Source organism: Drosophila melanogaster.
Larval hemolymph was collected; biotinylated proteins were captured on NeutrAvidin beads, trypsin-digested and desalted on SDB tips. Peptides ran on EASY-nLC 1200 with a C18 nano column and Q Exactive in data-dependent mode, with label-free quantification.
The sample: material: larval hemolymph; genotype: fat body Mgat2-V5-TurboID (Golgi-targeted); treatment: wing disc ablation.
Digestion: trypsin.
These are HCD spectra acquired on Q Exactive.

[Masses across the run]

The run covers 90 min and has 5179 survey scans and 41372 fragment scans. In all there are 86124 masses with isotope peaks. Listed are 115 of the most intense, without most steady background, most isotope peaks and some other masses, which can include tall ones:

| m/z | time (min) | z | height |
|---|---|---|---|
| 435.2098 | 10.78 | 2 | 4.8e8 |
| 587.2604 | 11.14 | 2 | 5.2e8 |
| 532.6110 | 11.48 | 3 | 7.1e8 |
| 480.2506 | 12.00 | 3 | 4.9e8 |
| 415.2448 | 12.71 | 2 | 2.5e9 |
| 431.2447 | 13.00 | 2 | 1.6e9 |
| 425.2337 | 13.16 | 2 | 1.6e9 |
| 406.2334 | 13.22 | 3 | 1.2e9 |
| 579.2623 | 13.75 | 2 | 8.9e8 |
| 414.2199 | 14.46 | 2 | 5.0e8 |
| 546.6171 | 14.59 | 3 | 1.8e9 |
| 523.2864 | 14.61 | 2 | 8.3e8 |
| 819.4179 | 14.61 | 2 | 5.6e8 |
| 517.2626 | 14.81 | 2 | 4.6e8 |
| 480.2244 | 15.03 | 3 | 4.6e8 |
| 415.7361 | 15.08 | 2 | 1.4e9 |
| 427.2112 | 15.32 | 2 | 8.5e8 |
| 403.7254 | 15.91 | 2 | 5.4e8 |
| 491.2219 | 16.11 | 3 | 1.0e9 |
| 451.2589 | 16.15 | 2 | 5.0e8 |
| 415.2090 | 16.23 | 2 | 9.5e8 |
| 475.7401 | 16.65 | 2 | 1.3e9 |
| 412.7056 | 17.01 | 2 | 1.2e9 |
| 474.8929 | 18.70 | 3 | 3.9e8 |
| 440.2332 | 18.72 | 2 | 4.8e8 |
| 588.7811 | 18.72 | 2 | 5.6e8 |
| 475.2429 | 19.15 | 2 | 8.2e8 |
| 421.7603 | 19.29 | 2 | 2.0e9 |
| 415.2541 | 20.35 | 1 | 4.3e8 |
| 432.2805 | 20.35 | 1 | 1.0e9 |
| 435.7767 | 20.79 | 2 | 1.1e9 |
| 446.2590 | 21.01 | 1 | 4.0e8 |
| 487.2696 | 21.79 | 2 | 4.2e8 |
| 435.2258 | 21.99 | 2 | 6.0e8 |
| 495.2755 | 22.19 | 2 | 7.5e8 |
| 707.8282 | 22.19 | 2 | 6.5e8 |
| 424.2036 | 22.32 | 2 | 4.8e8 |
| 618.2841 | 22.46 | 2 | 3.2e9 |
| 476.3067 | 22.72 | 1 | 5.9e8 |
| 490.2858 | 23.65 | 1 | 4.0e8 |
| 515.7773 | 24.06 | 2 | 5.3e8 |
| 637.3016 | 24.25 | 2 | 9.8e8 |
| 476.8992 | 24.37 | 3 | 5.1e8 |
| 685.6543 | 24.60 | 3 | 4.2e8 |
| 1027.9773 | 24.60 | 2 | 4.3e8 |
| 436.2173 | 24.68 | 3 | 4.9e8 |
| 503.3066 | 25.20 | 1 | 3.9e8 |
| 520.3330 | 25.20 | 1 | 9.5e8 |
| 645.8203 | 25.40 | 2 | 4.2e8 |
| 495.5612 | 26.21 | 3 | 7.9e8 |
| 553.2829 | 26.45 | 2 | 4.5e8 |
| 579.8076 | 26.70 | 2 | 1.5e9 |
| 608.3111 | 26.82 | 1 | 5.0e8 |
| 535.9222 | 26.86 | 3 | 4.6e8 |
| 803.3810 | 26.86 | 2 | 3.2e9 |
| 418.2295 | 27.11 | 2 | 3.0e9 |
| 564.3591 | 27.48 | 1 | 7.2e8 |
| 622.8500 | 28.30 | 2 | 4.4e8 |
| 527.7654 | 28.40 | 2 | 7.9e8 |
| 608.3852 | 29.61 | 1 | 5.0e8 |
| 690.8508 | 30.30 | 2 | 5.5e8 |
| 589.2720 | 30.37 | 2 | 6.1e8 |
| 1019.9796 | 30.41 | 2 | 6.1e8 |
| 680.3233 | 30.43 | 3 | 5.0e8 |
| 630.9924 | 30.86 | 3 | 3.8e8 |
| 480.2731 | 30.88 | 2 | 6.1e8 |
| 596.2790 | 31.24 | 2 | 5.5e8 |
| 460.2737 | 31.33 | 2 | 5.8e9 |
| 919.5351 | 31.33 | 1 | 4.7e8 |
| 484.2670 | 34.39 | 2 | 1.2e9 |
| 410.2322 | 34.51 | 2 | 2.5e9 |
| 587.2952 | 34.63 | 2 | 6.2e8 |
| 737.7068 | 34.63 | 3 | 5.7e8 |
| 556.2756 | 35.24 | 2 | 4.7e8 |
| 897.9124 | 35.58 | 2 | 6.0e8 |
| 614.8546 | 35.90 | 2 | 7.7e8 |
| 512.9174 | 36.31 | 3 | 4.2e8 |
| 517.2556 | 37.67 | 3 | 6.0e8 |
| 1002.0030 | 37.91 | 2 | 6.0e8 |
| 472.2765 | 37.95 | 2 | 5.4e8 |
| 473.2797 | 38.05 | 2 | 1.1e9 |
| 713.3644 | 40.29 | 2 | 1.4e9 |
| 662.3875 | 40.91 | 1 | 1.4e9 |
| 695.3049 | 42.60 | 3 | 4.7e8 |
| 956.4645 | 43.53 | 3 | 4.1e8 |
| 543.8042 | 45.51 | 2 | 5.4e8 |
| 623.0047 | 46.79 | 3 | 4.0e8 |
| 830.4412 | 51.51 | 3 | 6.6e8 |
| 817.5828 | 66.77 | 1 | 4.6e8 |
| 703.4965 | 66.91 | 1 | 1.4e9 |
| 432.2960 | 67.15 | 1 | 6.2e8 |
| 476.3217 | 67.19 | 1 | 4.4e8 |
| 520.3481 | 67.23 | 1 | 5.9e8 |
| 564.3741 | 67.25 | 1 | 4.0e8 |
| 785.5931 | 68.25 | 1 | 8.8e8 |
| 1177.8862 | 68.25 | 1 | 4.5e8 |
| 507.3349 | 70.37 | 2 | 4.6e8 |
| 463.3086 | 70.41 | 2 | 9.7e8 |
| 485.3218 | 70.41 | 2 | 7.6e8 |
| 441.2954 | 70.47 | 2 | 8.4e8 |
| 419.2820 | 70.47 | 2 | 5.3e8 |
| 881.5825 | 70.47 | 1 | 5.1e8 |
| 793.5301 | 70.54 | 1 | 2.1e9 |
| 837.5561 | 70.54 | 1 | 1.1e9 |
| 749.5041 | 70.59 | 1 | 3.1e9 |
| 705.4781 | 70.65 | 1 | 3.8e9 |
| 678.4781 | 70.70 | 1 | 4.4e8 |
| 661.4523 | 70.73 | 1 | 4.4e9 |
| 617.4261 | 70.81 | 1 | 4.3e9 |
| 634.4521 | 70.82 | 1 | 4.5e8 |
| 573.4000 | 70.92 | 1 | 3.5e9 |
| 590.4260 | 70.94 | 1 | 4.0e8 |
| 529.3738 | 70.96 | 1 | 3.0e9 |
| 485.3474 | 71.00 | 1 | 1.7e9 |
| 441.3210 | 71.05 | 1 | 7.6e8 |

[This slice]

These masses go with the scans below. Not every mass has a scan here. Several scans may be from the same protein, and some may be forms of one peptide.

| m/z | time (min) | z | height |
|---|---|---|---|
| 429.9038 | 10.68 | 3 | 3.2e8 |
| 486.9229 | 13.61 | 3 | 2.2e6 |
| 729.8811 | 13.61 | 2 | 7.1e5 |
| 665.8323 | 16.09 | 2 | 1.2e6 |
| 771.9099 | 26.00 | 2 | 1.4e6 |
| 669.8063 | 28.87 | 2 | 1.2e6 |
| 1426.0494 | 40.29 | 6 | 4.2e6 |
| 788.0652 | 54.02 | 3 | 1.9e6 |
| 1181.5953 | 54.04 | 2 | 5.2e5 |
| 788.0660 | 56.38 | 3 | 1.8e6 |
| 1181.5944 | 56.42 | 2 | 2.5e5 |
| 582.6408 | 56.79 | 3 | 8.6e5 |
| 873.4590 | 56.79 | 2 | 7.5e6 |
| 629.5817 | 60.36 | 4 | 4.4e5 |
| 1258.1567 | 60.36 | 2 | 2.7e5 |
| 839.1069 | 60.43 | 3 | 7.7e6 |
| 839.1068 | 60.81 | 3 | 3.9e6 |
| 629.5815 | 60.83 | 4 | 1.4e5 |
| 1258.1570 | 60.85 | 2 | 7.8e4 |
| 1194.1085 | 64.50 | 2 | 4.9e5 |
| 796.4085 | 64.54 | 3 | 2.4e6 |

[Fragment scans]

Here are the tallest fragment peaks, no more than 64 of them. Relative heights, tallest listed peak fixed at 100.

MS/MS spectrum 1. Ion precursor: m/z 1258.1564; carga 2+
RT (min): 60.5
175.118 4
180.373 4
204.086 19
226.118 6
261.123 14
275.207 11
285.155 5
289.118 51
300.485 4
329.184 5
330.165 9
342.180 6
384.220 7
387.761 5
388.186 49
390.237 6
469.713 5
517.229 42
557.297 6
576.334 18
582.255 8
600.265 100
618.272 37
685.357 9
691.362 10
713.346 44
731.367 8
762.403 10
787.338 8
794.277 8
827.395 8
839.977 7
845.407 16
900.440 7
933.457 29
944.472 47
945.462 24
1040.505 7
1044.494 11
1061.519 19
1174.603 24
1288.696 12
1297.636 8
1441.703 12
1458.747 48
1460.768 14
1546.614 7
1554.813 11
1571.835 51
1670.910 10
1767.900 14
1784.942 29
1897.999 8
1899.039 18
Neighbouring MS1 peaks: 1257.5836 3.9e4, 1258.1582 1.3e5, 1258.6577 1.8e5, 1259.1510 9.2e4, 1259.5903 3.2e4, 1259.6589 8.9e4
Top hit: [Delta:H(2)C(2)]-FDVETINVLGNIIQGNADSVDKK (confidence 90%)
Fragment ions: y2 (275.207), y3 (390.237), y5 (576.334), y6 (691.362), y7 (762.403), y9 (933.457), y10 (1061.519), y11 (1174.603), y14 (1458.747), y15 (1571.835), y16 (1670.910), y17 (1784.942), b2 (289.118), b3 (388.186), b4 (517.229), b5 (618.272), b6 (731.367), b7 (845.407), b8 (944.472), y10-NH3 (1044.494), y14-NH3 (1441.703), y15-NH3 (1554.813), y17-NH3 (1767.900), b5-H2O (600.265), b6-H2O (713.346), b7-H2O (827.395), a2 (261.123), int(LGN) (285.155), int(TIN) (329.184), int(VET) (330.165)

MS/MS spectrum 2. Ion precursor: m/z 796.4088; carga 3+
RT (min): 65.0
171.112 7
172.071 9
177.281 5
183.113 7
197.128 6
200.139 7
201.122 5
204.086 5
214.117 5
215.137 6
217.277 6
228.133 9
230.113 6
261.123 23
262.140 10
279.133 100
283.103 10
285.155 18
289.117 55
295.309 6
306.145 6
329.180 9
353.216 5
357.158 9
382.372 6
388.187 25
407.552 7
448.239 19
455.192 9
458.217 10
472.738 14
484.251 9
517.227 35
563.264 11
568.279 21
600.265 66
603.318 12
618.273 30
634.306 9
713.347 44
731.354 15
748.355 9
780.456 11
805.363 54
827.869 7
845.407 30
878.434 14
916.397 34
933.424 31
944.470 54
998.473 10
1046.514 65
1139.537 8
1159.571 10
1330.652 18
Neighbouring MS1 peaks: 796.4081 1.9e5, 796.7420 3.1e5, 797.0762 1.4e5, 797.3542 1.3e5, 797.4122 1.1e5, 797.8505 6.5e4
Compared with scan 1, this peptide measures about 128.09 Da lighter. The peaks in common include that scan's b2, b3, b4, b5, b6, b7 and b8. Shifted by that mass: scan 1's y3 to 262.140 (y2 here), y5 to 448.239 (y4 here), y6 to 563.264 (y5 here), y7 to 634.306 (y6 here), y9 to 805.363 (y8 here).
Top hit: [Delta:H(2)C(2)]-FDVETINVLGNIIQGNADSVDK (confidence 85%)
Fragment ions: y2 (262.140), y4 (448.239), y5 (563.264), y6 (634.306), y7 (748.355), y8 (805.363), y9 (933.424), y10 (1046.514), y13 (1330.652), b2 (289.117), b3 (388.187), b4 (517.227), b5 (618.273), b6 (731.354), b7 (845.407), b8 (944.470), y9-NH3 (916.397), y9-H2O++ (458.217), b5-H2O (600.265), b6-H2O (713.347), a2 (261.123), int(LG) (171.112), int(GN) (172.071), int(TI-H2O) (197.128), int(IN-CO) (200.139), int(NV) (214.117), int(TI) (215.137), int(IN) (228.133), int(LGN) (285.155), int(TIN) (329.180)

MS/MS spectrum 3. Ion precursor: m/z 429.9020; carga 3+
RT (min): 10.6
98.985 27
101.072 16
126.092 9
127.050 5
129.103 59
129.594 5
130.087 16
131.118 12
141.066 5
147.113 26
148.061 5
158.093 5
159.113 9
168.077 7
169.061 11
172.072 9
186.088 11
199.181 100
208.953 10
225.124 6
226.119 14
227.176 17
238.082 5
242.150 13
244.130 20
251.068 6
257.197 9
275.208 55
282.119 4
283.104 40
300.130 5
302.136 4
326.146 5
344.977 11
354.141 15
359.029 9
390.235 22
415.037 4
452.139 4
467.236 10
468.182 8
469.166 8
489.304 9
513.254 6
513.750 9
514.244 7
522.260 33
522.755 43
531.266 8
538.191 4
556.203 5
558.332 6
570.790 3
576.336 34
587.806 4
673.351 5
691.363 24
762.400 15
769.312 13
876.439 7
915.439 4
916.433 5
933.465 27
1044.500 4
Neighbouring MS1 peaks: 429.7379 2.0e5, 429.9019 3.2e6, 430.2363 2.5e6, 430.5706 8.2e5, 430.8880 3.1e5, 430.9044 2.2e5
Relative to scan 1, this peptide measures about 1227.61 Da lighter. Recurring here: that scan's y2, y3, y5, y6, y7 and y9.
Top hit: IIQGNADSVDKK (confidence 99%)
Fragment ions: y1 (147.113), y2 (275.208), y3 (390.235), y4 (489.304), y5 (576.336), y6 (691.363), y7 (762.400), y8 (876.439), y9 (933.465), y9++ (467.236), y10++ (531.266), y11++ (587.806), b2 (227.176), y1-H2O (129.103), y1-NH3 (130.087), y2-H2O (257.197), y2-NH3++ (129.594), y6-H2O (673.351), y9-NH3 (916.433), y10-NH3 (1044.500), y10-H2O++ (522.260), y10-NH3++ (522.755), a2 (199.181), int(QG-CO) (158.093), int(GN) (172.072), int(QG) (186.088), int(IQ) (242.150), int(DK) (244.130), int(QGN) (300.130), int(DSV) (302.136), imm. Q (101.072)

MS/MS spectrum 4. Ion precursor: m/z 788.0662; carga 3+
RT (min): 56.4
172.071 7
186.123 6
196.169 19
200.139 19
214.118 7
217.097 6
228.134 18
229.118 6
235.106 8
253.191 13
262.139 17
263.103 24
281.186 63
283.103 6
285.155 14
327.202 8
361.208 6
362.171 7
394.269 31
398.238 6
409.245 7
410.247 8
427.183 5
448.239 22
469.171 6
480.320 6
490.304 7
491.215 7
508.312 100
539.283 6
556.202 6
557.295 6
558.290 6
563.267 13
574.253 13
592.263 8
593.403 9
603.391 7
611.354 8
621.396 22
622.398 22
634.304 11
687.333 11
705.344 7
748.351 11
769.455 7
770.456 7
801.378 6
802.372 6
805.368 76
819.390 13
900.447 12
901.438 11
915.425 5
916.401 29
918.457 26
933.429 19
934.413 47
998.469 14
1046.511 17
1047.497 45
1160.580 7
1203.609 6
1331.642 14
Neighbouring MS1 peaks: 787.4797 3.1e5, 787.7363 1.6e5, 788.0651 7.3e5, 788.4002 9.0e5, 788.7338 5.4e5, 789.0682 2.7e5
Relative to scan 2, this peptide measures about 25.03 Da lighter. Recurring here: scan 2's y2, y4, y5, y6, y7 and y8.
Top hit: FDVETINVLGNIIQ[Deamidated]GNADSVDK (confidence 50%); or FDVETINVLGN[Deamidated]IIQGNADSVDK (confidence 40%)
The site of the modification is ambiguous.
Fragment ions under the best match: y2 (262.139), y3 (361.208), y4 (448.239), y5 (563.267), y6 (634.304), y7 (748.351), y8 (805.368), y9 (934.413), y10 (1047.497), y11 (1160.580), y13 (1331.642), b2 (263.103), b3 (362.171), b4 (491.215), b5 (592.263), b6 (705.344), b7 (819.390), b8 (918.457), y9-H2O (916.401), b5-H2O (574.253), b6-H2O (687.333), b7-H2O (801.378), b8-H2O (900.447), b8-NH3 (901.438), a2 (235.106), int(GN) (172.071), int(NV-CO) (186.123), int(IN-CO) (200.139), int(NV) (214.118), int(IN) (228.134), int(VE) (229.118), int(LGN) (285.155), int(INV) (327.202), int(LGNI) (398.238)

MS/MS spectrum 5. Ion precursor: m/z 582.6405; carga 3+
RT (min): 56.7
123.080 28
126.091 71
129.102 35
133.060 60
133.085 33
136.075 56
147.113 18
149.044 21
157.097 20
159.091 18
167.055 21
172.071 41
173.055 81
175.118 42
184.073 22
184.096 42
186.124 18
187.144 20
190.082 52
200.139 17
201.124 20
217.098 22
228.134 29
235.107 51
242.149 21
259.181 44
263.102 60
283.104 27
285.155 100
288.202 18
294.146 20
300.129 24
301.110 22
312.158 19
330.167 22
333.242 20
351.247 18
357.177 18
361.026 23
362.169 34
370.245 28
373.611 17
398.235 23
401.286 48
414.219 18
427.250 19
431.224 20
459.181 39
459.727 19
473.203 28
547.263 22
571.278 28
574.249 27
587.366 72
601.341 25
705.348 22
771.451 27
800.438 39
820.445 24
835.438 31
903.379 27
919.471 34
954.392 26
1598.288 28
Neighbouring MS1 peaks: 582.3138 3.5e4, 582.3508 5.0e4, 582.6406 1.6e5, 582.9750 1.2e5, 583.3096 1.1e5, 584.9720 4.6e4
Top hit: FDVETINVLGNIIQGN (confidence 90%)
Fragment ions: y1 (133.060), y2 (190.082), y4 (431.224), b2 (263.102), b3 (362.169), b6 (705.348), y2-H2O (172.071), y2-NH3 (173.055), y3-H2O (300.129), y3-NH3 (301.110), b4-H2O (473.203), b5-H2O (574.249), a2 (235.107), int(LGN) (285.155), int(VET) (330.167), int(LGNI) (398.235)

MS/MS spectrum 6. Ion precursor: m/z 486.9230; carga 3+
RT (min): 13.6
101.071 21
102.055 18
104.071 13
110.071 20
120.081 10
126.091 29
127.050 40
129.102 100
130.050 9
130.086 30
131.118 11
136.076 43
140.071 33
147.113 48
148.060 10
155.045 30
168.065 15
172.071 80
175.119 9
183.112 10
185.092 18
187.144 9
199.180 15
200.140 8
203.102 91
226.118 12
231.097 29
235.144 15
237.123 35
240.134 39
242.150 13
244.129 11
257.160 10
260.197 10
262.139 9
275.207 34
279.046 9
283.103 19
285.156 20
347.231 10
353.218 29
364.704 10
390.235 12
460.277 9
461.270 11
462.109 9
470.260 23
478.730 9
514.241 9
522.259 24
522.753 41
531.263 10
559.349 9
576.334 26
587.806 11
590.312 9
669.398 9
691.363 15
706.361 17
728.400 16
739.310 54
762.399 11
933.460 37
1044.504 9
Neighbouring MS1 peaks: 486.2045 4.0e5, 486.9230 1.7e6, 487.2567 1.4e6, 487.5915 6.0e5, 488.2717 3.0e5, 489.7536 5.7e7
Relative to scan 3, this peptide measures about 171.06 Da heavier. The peaks in common include that scan's y2, y3, y5, y6, y7, y9, y10++ and y11++.
Top hit: GNIIQGNADSVDKK (confidence 99%)
Fragment ions: y1 (147.113), y2 (275.207), y3 (390.235), y5 (576.334), y6 (691.363), y7 (762.399), y9 (933.460), y10++ (531.263), y11++ (587.806), b2 (172.071), b3 (285.156), y1-H2O (129.102), y1-NH3 (130.086), y10-NH3 (1044.504), y10-H2O++ (522.259), y10-NH3++ (522.753), b2-NH3 (155.045), a3 (257.160), imm. Q (101.071)

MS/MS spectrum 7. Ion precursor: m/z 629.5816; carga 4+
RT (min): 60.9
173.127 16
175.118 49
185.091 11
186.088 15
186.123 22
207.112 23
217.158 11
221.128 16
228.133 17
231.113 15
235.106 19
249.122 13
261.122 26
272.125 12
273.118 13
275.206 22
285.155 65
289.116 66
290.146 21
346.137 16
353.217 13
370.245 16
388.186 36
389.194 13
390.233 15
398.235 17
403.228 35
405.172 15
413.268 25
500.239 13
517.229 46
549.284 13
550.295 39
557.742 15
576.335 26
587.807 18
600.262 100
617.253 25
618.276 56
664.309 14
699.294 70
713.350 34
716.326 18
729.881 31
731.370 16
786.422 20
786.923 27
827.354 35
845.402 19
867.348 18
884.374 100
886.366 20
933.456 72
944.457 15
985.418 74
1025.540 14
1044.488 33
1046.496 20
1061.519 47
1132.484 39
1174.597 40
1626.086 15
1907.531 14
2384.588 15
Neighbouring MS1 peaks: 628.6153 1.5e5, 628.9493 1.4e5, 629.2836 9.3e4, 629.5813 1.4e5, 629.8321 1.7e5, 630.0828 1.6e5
The same neutral mass as scan 1, in a different charge state and at about the same time. Recurring here: scan 1's b7, b8, y2, y3, y5, y9, y10 and y11.
Top hit: [Delta:H(2)C(2)]-FDVETINVLGNIIQGNADSVDKK (confidence 85%)
Fragment ions: y2 (275.206), y3 (390.233), y5 (576.335), y9 (933.456), y10 (1061.519), y11 (1174.597), y11++ (587.807), y14++ (729.881), y15++ (786.422), b2 (289.116), b3 (388.186), b4 (517.229), b5 (618.276), b6 (731.370), b7 (845.402), b8 (944.457), y10-NH3 (1044.488), b5-H2O (600.262), b6-H2O (713.350), a2 (261.122), int(QG) (186.088), int(IN) (228.133), int(LGN) (285.155), y15++ 13C (786.923)

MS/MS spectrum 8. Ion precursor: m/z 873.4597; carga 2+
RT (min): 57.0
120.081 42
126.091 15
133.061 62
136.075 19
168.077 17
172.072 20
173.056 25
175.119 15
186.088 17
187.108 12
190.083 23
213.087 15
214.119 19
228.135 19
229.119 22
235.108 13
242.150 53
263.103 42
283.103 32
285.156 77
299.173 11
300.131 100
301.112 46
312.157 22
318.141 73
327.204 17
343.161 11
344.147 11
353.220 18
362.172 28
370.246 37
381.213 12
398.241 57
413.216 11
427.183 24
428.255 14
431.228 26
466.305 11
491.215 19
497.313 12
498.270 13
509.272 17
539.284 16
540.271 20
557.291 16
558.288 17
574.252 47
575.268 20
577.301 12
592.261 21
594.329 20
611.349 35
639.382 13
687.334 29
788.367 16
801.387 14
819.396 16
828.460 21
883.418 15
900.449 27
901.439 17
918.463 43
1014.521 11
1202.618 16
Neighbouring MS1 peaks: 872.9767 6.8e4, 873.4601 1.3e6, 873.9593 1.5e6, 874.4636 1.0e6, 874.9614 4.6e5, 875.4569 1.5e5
The same neutral mass as scan 5, in a different charge state and at about the same time. Recurring here: that scan's b2, b3, y1, y2 and y4.
Top hit: FDVETINVLGNIIQGN (confidence 99%)
Fragment ions: y1 (133.061), y2 (190.083), y3 (318.141), y4 (431.228), y8 (828.460), b2 (263.103), b3 (362.172), b4 (491.215), b5 (592.261), b7 (819.396), b8 (918.463), b11 (1202.618), y2-H2O (172.072), y2-NH3 (173.056), y3-H2O (300.131), y3-NH3 (301.112), y4-H2O (413.216), b5-H2O (574.252), b6-H2O (687.334), b7-H2O (801.387), b8-H2O (900.449), b8-NH3 (901.439), b9-NH3 (1014.521), a2 (235.108), int(QG) (186.088), int(NV) (214.119), int(IN) (228.135), int(VE) (229.119), int(IQ) (242.150), int(LGN) (285.156), int(IQG) (299.173), int(INV) (327.204), int(DVE) (344.147), int(LGNI) (398.241), int(TINV) (428.255), imm. F (120.081)

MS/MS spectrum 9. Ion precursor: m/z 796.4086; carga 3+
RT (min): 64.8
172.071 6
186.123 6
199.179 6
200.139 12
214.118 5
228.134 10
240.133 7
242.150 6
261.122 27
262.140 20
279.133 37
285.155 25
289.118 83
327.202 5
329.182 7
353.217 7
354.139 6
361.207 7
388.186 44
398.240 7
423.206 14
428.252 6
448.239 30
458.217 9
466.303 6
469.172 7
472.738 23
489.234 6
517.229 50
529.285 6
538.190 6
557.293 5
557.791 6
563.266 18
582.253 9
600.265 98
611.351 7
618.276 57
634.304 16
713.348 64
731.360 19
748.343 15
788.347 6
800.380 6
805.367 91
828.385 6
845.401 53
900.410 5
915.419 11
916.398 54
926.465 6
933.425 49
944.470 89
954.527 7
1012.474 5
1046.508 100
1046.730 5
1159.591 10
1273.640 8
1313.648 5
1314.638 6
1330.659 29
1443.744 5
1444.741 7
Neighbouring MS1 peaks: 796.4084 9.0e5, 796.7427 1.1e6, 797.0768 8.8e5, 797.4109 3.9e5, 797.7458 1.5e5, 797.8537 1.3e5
Same precursor as scan 2 and at about the same time. Recurring here: that scan's y4, y5, y6, y7, y8, y9, y10 and y13.
Top hit: [Delta:H(2)C(2)]-FDVETINVLGNIIQGNADSVDK (confidence 85%)
Fragment ions: y2 (262.140), y3 (361.207), y4 (448.239), y5 (563.266), y6 (634.304), y7 (748.343), y8 (805.367), y9 (933.425), y10 (1046.508), y11 (1159.591), y12 (1273.640), y13 (1330.659), y14 (1443.744), b2 (289.118), b3 (388.186), b4 (517.229), b5 (618.276), b6 (731.360), b7 (845.401), b8 (944.470), y8-NH3 (788.347), y9-H2O (915.419), y9-NH3 (916.398), b5-H2O (600.265), b6-H2O (713.348), b8-H2O (926.465), a2 (261.122), a4 (489.234), int(GN) (172.071), int(NV-CO) (186.123), int(IN-CO) (200.139), int(NV) (214.118), int(IN) (228.134), int(IQ) (242.150), int(LGN) (285.155), int(INV) (327.202), int(TIN) (329.182), int(LGNI) (398.240), int(TINV) (428.252), y14 13C (1444.741)

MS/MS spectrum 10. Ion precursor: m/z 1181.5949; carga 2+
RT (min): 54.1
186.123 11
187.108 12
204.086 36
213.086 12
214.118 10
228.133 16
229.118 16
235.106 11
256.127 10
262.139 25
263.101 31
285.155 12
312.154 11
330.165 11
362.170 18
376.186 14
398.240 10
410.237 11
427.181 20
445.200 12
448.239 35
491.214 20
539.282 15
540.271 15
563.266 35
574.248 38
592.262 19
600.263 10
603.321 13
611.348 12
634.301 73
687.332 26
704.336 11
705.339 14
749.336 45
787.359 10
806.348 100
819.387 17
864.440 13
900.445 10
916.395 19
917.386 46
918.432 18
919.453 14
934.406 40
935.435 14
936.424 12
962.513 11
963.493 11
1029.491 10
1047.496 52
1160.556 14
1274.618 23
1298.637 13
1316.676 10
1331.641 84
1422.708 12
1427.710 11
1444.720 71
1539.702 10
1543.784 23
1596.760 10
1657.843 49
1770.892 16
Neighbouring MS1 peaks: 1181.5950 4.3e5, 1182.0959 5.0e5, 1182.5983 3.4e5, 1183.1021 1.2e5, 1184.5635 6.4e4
Relative to scan 9, this peptide measures about 25.03 Da lighter. Recurring here: scan 9's y2, y4, y5 and y6.
Top hit: FDVETINVLGNIIQGN[Deamidated]ADSVDK (confidence 98%)
Fragment ions: y2 (262.139), y4 (448.239), y5 (563.266), y6 (634.301), y7 (749.336), y8 (806.348), y9 (934.406), y10 (1047.496), y12 (1274.618), y13 (1331.641), y14 (1444.720), y15 (1543.784), y16 (1657.843), y17 (1770.892), b2 (263.101), b3 (362.170), b4 (491.214), b5 (592.262), b6 (705.339), b7 (819.387), y9-H2O (916.395), y9-NH3 (917.386), y10-H2O (1029.491), y14-NH3 (1427.710), b5-H2O (574.248), b6-H2O (687.332), b8-H2O (900.445), a2 (235.106), int(NV-CO) (186.123), int(SV) (187.108), int(NV) (214.118), int(IN) (228.133), int(VE) (229.118), int(LGN) (285.155), int(VET-H2O) (312.154), int(VET) (330.165), int(LGNI) (398.240)

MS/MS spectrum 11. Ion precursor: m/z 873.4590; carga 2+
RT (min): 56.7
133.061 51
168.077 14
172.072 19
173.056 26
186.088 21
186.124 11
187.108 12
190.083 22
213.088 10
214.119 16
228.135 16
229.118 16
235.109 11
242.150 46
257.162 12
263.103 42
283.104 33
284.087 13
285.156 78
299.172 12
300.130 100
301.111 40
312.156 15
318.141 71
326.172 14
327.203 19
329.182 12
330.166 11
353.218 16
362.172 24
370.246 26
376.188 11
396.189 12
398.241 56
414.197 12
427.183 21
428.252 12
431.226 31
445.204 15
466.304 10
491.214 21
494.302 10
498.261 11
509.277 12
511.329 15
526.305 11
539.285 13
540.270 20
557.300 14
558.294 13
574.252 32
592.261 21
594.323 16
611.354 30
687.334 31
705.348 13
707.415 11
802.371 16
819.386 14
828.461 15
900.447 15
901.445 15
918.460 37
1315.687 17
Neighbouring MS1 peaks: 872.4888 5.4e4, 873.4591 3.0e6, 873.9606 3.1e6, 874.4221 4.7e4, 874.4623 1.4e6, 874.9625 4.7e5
The same precursor as scan 8 and at about the same time. The peaks in common include scan 8's b5, b7, b8, y1, y2, y3, y4 and y8.
Top hit: FDVETINVLGNIIQGN (confidence 99%)
Fragment ions: y1 (133.061), y2 (190.083), y3 (318.141), y4 (431.226), y8 (828.461), b2 (263.103), b3 (362.172), b4 (491.214), b5 (592.261), b6 (705.348), b7 (819.386), b8 (918.460), b12 (1315.687), y2-H2O (172.072), y2-NH3 (173.056), y3-H2O (300.130), y4-NH3 (414.197), b5-H2O (574.252), b6-H2O (687.334), b7-NH3 (802.371), b8-H2O (900.447), a2 (235.109), int(QG) (186.088), int(NV-CO) (186.124), int(NV) (214.119), int(IN) (228.135), int(VE) (229.118), int(IQ) (242.150), int(LGN) (285.156), int(IQG) (299.172), int(VET-H2O) (312.156), int(INV) (327.203), int(TIN) (329.182), int(VET) (330.166), int(LGNI) (398.241), int(TINV) (428.252), b8-H2O 13C (901.445)

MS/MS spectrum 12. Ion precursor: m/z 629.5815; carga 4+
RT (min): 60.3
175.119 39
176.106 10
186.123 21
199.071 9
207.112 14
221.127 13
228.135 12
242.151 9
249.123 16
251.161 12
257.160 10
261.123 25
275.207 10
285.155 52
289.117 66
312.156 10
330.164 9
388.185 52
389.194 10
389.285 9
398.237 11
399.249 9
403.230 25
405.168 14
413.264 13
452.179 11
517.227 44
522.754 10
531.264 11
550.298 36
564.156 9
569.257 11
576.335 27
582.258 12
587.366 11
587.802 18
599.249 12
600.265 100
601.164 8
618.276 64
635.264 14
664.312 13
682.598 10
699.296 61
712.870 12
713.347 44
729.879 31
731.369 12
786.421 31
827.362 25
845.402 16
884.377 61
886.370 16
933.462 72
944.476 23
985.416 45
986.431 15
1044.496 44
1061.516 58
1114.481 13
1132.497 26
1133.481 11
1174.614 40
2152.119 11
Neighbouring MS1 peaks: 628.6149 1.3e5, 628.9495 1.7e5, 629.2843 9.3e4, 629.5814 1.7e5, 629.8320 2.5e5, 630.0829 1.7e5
Same precursor as scan 7. Shared peaks include that scan's y2, y5, y9, y10, y11, y11++, y14++ and y15++.
Top hit: [Delta:H(2)C(2)]-FDVETINVLGNIIQGNADSVDKK (confidence 85%)
Fragment ions: y2 (275.207), y5 (576.335), y9 (933.462), y10 (1061.516), y10++ (531.264), y11 (1174.614), y11++ (587.802), y14++ (729.879), y15++ (786.421), b2 (289.117), b3 (388.185), b4 (517.227), b5 (618.276), b7 (845.402), b8 (944.476), y10-NH3 (1044.496), y10-NH3++ (522.754), b5-H2O (600.265), b6-H2O (713.347), a2 (261.123), int(IN) (228.135), int(IQ) (242.151), int(LGN) (285.155), int(VET-H2O) (312.156), int(VET) (330.164), int(LGNI) (398.237)

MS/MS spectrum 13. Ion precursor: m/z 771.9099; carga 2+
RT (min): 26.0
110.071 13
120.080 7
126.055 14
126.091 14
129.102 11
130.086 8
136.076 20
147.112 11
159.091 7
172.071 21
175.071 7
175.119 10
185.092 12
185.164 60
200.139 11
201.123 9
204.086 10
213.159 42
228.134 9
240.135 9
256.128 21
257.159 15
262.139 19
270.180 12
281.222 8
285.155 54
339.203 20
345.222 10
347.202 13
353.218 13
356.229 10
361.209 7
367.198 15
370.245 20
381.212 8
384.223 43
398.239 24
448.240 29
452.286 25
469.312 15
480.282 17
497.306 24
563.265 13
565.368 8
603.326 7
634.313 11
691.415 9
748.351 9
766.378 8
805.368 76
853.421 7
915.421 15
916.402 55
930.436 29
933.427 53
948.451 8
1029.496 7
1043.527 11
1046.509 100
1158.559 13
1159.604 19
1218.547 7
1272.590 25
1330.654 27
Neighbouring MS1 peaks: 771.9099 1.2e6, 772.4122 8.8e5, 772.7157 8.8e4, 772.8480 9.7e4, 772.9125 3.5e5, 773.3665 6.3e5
Relative to scan 10, this peptide measures about 819.37 Da lighter. Shared peaks include that scan's y2, y4 and y5.
Top hit: VLGNIIQGNADSVDK (confidence 99%)
Fragment ions: y1 (147.112), y2 (262.139), y3 (361.209), y4 (448.240), y5 (563.265), y7 (748.351), y8 (805.368), y9 (933.427), y10 (1046.509), y11 (1159.604), y13 (1330.654), b2 (213.159), b3 (270.180), b4 (384.223), b5 (497.306), y1-H2O (129.102), y1-NH3 (130.086), y9-H2O (915.421), y9-NH3 (916.402), b4-NH3 (367.198), b5-NH3 (480.282), a2 (185.164), a4 (356.229), a5 (469.312), int(GN) (172.071), int(NI-CO) (200.139), int(NI) (228.134), int(LGN) (285.155), int(LGNI) (398.239)

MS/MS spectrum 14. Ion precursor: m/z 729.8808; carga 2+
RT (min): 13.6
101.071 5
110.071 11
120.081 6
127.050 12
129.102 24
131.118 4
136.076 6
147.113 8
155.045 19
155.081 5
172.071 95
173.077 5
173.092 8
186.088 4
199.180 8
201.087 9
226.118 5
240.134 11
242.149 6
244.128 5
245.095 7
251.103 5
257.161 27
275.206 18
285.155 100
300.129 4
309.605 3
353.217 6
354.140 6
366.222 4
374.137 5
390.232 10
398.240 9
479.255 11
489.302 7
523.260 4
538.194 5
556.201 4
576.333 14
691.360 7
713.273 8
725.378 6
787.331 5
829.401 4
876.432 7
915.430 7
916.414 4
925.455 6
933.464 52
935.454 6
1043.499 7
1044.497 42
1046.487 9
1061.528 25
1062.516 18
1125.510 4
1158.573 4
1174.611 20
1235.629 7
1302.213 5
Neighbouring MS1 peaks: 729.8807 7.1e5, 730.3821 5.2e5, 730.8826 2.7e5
The same neutral mass as scan 6, in a different charge state and at about the same time. Recurring here: scan 6's b2, b3, y1, y2, y3, y5, y6 and y9.
Top hit: GNIIQGNADSVDKK (confidence 99%)
Fragment ions: y1 (147.113), y2 (275.206), y3 (390.232), y4 (489.302), y5 (576.333), y6 (691.360), y8 (876.432), y9 (933.464), y10 (1061.528), y11 (1174.611), b2 (172.071), b3 (285.155), b4 (398.240), y1-H2O (129.102), y10-H2O (1043.499), y10-NH3 (1044.497), b2-NH3 (155.045), a3 (257.161), int(QG) (186.088), int(IQ) (242.149), int(DK) (244.128), int(QGN) (300.129), imm. Q (101.071), b2 13C (173.077)

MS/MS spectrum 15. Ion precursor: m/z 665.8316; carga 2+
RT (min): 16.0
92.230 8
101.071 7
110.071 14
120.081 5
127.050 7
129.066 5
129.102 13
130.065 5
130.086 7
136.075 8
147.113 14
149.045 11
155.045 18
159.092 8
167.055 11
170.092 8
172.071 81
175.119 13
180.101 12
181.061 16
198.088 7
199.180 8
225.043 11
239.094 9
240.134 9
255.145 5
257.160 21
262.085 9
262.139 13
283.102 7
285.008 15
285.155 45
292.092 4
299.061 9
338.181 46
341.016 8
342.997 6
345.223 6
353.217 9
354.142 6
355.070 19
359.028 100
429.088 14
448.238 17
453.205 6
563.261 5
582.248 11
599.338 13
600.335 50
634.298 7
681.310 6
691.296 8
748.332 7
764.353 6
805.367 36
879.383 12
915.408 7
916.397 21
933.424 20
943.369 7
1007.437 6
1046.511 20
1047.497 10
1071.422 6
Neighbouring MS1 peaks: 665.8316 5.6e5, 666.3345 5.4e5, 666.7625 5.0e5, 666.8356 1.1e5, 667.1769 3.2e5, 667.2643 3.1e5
Compared with scan 14, the neutral mass is about 128.10 Da lighter. Shared peaks include scan 14's b2, b3 and y1. Shifted by that mass: that scan's y3 to 262.139 (y2 here), y5 to 448.238 (y4 here), y6 to 563.261 (y5 here), y9 to 805.367 (y8 here), y10 to 933.424 (y9 here).
Top hit: GNIIQGNADSVDK (confidence 99%)
Fragment ions: y1 (147.113), y2 (262.139), y4 (448.238), y5 (563.261), y6 (634.298), y8 (805.367), y9 (933.424), y10 (1046.511), b2 (172.071), b3 (285.155), y1-H2O (129.102), y1-NH3 (130.086), y9-H2O (915.408), y9-NH3 (916.397), b2-NH3 (155.045), a3 (257.160), imm. Q (101.071)

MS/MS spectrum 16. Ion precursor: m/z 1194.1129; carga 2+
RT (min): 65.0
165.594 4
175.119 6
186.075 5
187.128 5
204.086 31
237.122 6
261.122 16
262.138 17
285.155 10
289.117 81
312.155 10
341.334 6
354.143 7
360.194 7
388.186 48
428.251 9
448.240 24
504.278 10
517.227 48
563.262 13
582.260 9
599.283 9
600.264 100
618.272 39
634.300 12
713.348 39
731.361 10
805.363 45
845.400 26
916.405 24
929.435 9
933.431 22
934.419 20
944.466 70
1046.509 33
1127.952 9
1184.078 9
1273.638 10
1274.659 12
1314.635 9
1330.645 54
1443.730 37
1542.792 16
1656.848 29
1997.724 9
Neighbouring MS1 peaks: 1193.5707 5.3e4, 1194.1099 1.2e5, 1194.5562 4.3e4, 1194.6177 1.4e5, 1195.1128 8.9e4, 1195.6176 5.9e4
Same neutral mass as scan 2, at another charge and at about the same time. The peaks in common include that scan's y2, y4, y5, y6, y8, y9, y10 and y13.
Top hit: [Delta:H(2)C(2)]-FDVETINVLGNIIQGNADSVDK (confidence 90%)
Fragment ions: y2 (262.138), y4 (448.240), y5 (563.262), y6 (634.300), y8 (805.363), y9 (933.431), y10 (1046.509), y12 (1273.638), y13 (1330.645), y14 (1443.730), y15 (1542.792), y16 (1656.848), b2 (289.117), b3 (388.186), b4 (517.227), b5 (618.272), b6 (731.361), b7 (845.400), b8 (944.466), y9-NH3 (916.405), b5-H2O (600.264), b6-H2O (713.348), a2 (261.122), a3 (360.194), int(LGN) (285.155), int(TINV) (428.251)

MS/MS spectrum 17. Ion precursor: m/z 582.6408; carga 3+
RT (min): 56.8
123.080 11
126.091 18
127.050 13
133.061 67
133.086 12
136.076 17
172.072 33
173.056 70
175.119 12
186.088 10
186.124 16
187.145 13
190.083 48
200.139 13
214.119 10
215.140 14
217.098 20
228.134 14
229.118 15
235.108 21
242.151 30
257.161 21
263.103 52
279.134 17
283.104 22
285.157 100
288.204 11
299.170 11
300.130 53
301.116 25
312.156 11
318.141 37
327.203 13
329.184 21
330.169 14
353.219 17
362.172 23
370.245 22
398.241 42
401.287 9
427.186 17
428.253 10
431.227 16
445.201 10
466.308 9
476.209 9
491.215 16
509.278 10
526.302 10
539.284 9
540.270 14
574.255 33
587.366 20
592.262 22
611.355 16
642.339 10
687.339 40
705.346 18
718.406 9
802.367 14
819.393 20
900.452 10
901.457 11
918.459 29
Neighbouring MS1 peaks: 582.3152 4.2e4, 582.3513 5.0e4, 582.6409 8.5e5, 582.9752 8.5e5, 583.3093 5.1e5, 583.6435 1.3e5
Same precursor as scan 5 and at about the same time. Shared peaks include that scan's b2, b3, b6, y1, y2 and y4.
Top hit: FDVETINVLGNIIQGN (confidence 99%)
Fragment ions: y1 (133.061), y2 (190.083), y3 (318.141), y4 (431.227), b2 (263.103), b3 (362.172), b4 (491.215), b5 (592.262), b6 (705.346), b7 (819.393), b8 (918.459), y2-H2O (172.072), y2-NH3 (173.056), y3-H2O (300.130), y3-NH3 (301.116), b5-H2O (574.255), b6-H2O (687.339), b7-NH3 (802.367), b8-H2O (900.452), a2 (235.108), int(QG) (186.088), int(NV-CO) (186.124), int(TI-CO) (187.145), int(IN-CO) (200.139), int(NV) (214.119), int(TI) (215.140), int(IN) (228.134), int(VE) (229.118), int(IQ) (242.151), int(LGN) (285.157), int(IQG) (299.170), int(VET-H2O) (312.156), int(INV) (327.203), int(TIN) (329.184), int(VET) (330.169), int(LGNI) (398.241), int(TINV) (428.253)

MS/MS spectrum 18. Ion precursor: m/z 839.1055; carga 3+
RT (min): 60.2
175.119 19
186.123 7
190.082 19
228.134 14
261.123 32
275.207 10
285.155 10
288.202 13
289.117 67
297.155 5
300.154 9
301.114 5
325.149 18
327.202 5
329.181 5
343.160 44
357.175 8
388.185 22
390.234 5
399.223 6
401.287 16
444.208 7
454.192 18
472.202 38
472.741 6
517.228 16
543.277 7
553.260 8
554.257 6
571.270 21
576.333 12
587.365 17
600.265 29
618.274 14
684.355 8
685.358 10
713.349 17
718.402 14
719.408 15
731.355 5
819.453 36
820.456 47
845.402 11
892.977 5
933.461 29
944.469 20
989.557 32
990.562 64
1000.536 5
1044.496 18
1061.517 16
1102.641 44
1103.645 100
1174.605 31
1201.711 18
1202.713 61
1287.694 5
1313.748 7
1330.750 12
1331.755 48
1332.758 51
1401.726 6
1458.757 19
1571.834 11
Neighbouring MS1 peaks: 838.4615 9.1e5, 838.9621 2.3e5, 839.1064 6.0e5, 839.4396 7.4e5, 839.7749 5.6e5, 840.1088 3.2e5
The same neutral mass as scan 12, at another charge and at about the same time. Recurring here: that scan's b5, b7, b8, y2, y5, y9, y10 and y11.
Top hit: [Delta:H(2)C(2)]-FDVETINVLGNIIQGNADSVDKK (confidence 85%)
Fragment ions: y2 (275.207), y3 (390.234), y5 (576.333), y9 (933.461), y10 (1061.517), y11 (1174.605), y12 (1287.694), y13 (1401.726), y14 (1458.757), y15 (1571.834), y17++ (892.977), b2 (289.117), b3 (388.185), b4 (517.228), b5 (618.274), b6 (731.355), b7 (845.402), b8 (944.469), y10-NH3 (1044.496), b5-H2O (600.265), b6-H2O (713.349), a2 (261.123), int(LGN) (285.155), int(NAD) (301.114), int(INV) (327.202), int(TIN) (329.181)

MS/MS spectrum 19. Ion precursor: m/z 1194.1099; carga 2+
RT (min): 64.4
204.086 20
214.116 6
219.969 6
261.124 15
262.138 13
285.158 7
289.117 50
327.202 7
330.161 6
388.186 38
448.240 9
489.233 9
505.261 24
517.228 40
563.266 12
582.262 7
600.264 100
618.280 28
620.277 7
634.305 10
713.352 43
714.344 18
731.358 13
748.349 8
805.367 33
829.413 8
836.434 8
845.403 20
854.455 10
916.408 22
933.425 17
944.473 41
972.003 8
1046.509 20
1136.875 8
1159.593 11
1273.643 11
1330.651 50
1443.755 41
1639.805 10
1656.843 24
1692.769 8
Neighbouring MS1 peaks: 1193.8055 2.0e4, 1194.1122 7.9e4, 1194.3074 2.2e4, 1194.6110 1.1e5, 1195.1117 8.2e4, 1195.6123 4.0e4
Same neutral mass as scan 2, at another charge. Recurring here: scan 2's y4, y5, y6, y7, y8, y9, y10 and y13.
Top hit: [Delta:H(2)C(2)]-FDVETINVLGNIIQGNADSVDK (confidence 90%)
Fragment ions: y2 (262.138), y4 (448.240), y5 (563.266), y6 (634.305), y7 (748.349), y8 (805.367), y9 (933.425), y10 (1046.509), y11 (1159.593), y12 (1273.643), y13 (1330.651), y14 (1443.755), y16 (1656.843), b2 (289.117), b3 (388.186), b4 (517.228), b5 (618.280), b6 (731.358), b7 (845.403), b8 (944.473), y9-NH3 (916.408), y16-NH3 (1639.805), b5-H2O (600.264), b6-H2O (713.352), a2 (261.124), a4 (489.233), int(NV) (214.116), int(LGN) (285.158), int(INV) (327.202)

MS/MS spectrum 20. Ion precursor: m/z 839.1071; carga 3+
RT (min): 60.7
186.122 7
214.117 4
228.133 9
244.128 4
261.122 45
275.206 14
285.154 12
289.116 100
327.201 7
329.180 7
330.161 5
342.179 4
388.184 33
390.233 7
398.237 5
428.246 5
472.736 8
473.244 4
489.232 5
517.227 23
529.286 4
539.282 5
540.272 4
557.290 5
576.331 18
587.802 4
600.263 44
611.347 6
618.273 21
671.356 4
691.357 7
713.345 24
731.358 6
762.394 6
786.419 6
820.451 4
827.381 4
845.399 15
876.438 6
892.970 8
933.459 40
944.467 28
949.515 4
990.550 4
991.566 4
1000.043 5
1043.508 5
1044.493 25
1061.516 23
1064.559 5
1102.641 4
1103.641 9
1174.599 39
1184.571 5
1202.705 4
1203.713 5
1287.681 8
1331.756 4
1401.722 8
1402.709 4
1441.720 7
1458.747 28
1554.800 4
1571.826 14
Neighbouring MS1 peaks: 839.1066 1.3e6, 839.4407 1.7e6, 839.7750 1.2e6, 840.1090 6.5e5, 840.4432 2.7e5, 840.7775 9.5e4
Same neutral mass as scan 1, in a different charge state and at about the same time. Recurring here: that scan's y5, y6, y7, y9, y10, y11, y14 and y15.
Top hit: [Delta:H(2)C(2)]-FDVETINVLGNIIQGNADSVDKK (confidence 90%)
Fragment ions: y2 (275.206), y3 (390.233), y5 (576.331), y6 (691.357), y7 (762.394), y8 (876.438), y9 (933.459), y10 (1061.516), y11 (1174.599), y11++ (587.802), y12 (1287.681), y13 (1401.722), y14 (1458.747), y15 (1571.826), y15++ (786.419), y17++ (892.970), y18++ (949.515), y19++ (1000.043), y20++ (1064.559), b2 (289.116), b3 (388.184), b4 (517.227), b5 (618.273), b6 (731.358), b7 (845.399), b8 (944.467), y10-H2O (1043.508), y10-NH3 (1044.493), y14-NH3 (1441.720), y15-NH3 (1554.800), b5-H2O (600.263), b6-H2O (713.345), b7-H2O (827.381), a2 (261.122), a4 (489.232), int(NV-CO) (186.122), int(NV) (214.117), int(IN) (228.133), int(DK) (244.128), int(LGN) (285.154), int(INV) (327.201), int(TIN) (329.180), int(VET) (330.161), int(LGNI) (398.237), int(TINV) (428.246)

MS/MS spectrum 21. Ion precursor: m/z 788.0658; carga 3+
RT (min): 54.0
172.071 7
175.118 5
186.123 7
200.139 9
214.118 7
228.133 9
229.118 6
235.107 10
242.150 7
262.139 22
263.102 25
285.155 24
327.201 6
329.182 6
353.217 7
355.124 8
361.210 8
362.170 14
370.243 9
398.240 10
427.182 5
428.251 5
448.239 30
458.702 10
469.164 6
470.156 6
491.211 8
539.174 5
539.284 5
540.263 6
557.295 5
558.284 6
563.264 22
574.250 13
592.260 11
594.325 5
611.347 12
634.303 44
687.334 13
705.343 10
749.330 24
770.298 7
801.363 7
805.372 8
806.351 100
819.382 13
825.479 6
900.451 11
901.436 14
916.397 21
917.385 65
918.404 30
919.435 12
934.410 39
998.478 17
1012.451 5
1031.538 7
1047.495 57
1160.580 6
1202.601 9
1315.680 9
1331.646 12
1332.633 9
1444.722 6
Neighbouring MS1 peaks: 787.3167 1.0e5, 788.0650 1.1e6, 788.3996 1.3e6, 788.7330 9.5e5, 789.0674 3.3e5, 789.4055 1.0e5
The same neutral mass as scan 10, at another charge and at about the same time. The peaks in common include scan 10's y5, y6, y7, y8, y9, y10, y13 and y14.
Top hit: FDVETINVLGNIIQGN[Deamidated]ADSVDK (confidence 99%)
Fragment ions: y2 (262.139), y3 (361.210), y4 (448.239), y5 (563.264), y6 (634.303), y7 (749.330), y8 (806.351), y9 (934.410), y10 (1047.495), y11 (1160.580), y13 (1331.646), y14 (1444.722), b2 (263.102), b3 (362.170), b4 (491.211), b5 (592.260), b6 (705.343), b7 (819.382), b9 (1031.538), b11 (1202.601), b12 (1315.680), y9-H2O (916.397), y9-NH3 (917.385), y9-H2O++ (458.702), b5-H2O (574.250), b6-H2O (687.334), b8-H2O (900.451), b8-NH3 (901.436), a2 (235.107), int(GN) (172.071), int(NV-CO) (186.123), int(IN-CO) (200.139), int(NV) (214.118), int(IN) (228.133), int(VE) (229.118), int(IQ) (242.150), int(LGN) (285.155), int(INV) (327.201), int(TIN) (329.182), int(LGNI) (398.240), int(TINV) (428.251)

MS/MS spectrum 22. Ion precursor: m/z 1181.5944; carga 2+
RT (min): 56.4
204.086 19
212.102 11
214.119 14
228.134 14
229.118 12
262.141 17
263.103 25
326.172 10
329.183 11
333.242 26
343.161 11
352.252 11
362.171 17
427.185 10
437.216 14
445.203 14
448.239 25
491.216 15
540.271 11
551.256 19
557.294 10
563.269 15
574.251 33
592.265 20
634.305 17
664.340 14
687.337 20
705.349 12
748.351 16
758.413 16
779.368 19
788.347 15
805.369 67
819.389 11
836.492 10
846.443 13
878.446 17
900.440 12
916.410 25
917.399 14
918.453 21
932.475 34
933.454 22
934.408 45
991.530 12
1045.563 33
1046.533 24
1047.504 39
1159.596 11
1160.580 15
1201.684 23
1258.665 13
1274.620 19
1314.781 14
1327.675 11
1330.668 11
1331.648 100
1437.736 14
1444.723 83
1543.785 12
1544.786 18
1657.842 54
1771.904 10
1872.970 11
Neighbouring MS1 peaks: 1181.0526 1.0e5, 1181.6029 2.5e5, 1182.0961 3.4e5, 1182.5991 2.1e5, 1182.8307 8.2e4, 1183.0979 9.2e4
The same precursor as scan 10, but 2 min later. A modification may sit on another residue here, which would move the fragments between the two sites. Recurring here: scan 10's y6, y9, y10, y12, y13, y14, y15 and y16.
Top hit: FDVETINVLGNIIQ[Deamidated]GNADSVDK (confidence 99%)
Fragment ions: y2 (262.141), y4 (448.239), y5 (563.269), y6 (634.305), y7 (748.351), y8 (805.369), y9 (934.408), y10 (1047.504), y11 (1160.580), y12 (1274.620), y13 (1331.648), y14 (1444.723), y15 (1543.785), y16 (1657.842), b2 (263.103), b3 (362.171), b4 (491.216), b5 (592.265), b6 (705.349), b7 (819.389), b8 (918.453), y8-NH3 (788.347), y9-H2O (916.410), y9-NH3 (917.399), b5-H2O (574.251), b6-H2O (687.337), b8-H2O (900.440), int(NV) (214.119), int(IN) (228.134), int(VE) (229.118), int(TIN) (329.183), y15 13C (1544.786)

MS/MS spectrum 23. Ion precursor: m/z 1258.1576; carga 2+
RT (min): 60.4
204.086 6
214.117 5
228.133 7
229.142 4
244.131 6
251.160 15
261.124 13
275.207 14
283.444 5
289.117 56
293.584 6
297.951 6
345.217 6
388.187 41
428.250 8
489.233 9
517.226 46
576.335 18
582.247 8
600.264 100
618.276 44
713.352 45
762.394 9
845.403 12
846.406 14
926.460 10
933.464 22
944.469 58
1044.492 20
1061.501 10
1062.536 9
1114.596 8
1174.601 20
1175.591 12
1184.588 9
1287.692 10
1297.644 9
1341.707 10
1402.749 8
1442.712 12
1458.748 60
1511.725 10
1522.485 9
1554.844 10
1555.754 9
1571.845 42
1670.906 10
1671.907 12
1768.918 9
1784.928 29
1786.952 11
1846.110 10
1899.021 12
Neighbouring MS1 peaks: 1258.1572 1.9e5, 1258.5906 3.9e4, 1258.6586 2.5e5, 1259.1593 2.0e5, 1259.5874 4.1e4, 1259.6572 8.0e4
The same neutral mass as scan 20, at another charge and at about the same time. Recurring here: scan 20's y2, y5, y7, y9, y11, y12, y14 and y15.
Top hit: [Delta:H(2)C(2)]-FDVETINVLGNIIQGNADSVDKK (confidence 90%)
Fragment ions: y2 (275.207), y5 (576.335), y7 (762.394), y9 (933.464), y11 (1174.601), y12 (1287.692), y14 (1458.748), y15 (1571.845), y16 (1670.906), y17 (1784.928), b2 (289.117), b3 (388.187), b4 (517.226), b5 (618.276), b7 (845.403), b8 (944.469), b12 (1341.707), y10-NH3 (1044.492), b5-H2O (600.264), b6-H2O (713.352), b8-H2O (926.460), a2 (261.124), a4 (489.233), int(NV) (214.117), int(IN) (228.133), int(DK) (244.131), int(TINV) (428.250), y16 13C (1671.907)

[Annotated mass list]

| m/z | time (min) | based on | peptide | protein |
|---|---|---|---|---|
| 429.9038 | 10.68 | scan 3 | IIQGNADSVDKK | Lsp2 |
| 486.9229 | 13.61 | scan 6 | GNIIQGNADSVDKK | Lsp2 |
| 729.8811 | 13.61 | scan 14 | GNIIQGNADSVDKK | Lsp2 |
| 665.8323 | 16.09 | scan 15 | GNIIQGNADSVDK | Lsp2 |
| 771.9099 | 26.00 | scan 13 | VLGNIIQGNADSVDK | Lsp2 |
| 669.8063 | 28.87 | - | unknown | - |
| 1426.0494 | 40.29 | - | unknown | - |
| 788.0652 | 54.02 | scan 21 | FDVETINVLGNIIQGN[Deamidated]ADSVDK | Lsp2 |
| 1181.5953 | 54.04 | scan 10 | FDVETINVLGNIIQGN[Deamidated]ADSVDK | Lsp2 |
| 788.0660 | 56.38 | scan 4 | FDVETINVLGNIIQ[Deamidated]GNADSVDK (site uncertain) | Lsp2 |
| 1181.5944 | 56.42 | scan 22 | FDVETINVLGNIIQ[Deamidated]GNADSVDK | Lsp2 |
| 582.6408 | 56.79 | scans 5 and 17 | FDVETINVLGNIIQGN | Lsp2 |
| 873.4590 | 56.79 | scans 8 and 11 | FDVETINVLGNIIQGN | Lsp2 |
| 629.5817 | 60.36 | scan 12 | [Delta:H(2)C(2)]-FDVETINVLGNIIQGNADSVDKK | Lsp2 |
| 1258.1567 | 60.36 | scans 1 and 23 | [Delta:H(2)C(2)]-FDVETINVLGNIIQGNADSVDKK | Lsp2 |
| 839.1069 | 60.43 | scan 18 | [Delta:H(2)C(2)]-FDVETINVLGNIIQGNADSVDKK | Lsp2 |
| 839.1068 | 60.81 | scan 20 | [Delta:H(2)C(2)]-FDVETINVLGNIIQGNADSVDKK | Lsp2 |
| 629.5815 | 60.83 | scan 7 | [Delta:H(2)C(2)]-FDVETINVLGNIIQGNADSVDKK | Lsp2 |
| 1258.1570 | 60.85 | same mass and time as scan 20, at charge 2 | [Delta:H(2)C(2)]-FDVETINVLGNIIQGNADSVDKK | Lsp2 |
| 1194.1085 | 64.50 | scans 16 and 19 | [Delta:H(2)C(2)]-FDVETINVLGNIIQGNADSVDK | Lsp2 |
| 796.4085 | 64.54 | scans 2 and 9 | [Delta:H(2)C(2)]-FDVETINVLGNIIQGNADSVDK | Lsp2 |

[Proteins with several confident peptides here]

- Scans 1, 2, 3, 4, 5, 6, 7, 8, 9, 10, 11, 12, 13, 14, 15, 16, 17, 18, 19, 20, 21, 22 and 23: 7 peptides of Larval serum protein 2 (Lsp2, Q24388). These scans cover residues 345-367 of its 701 residues.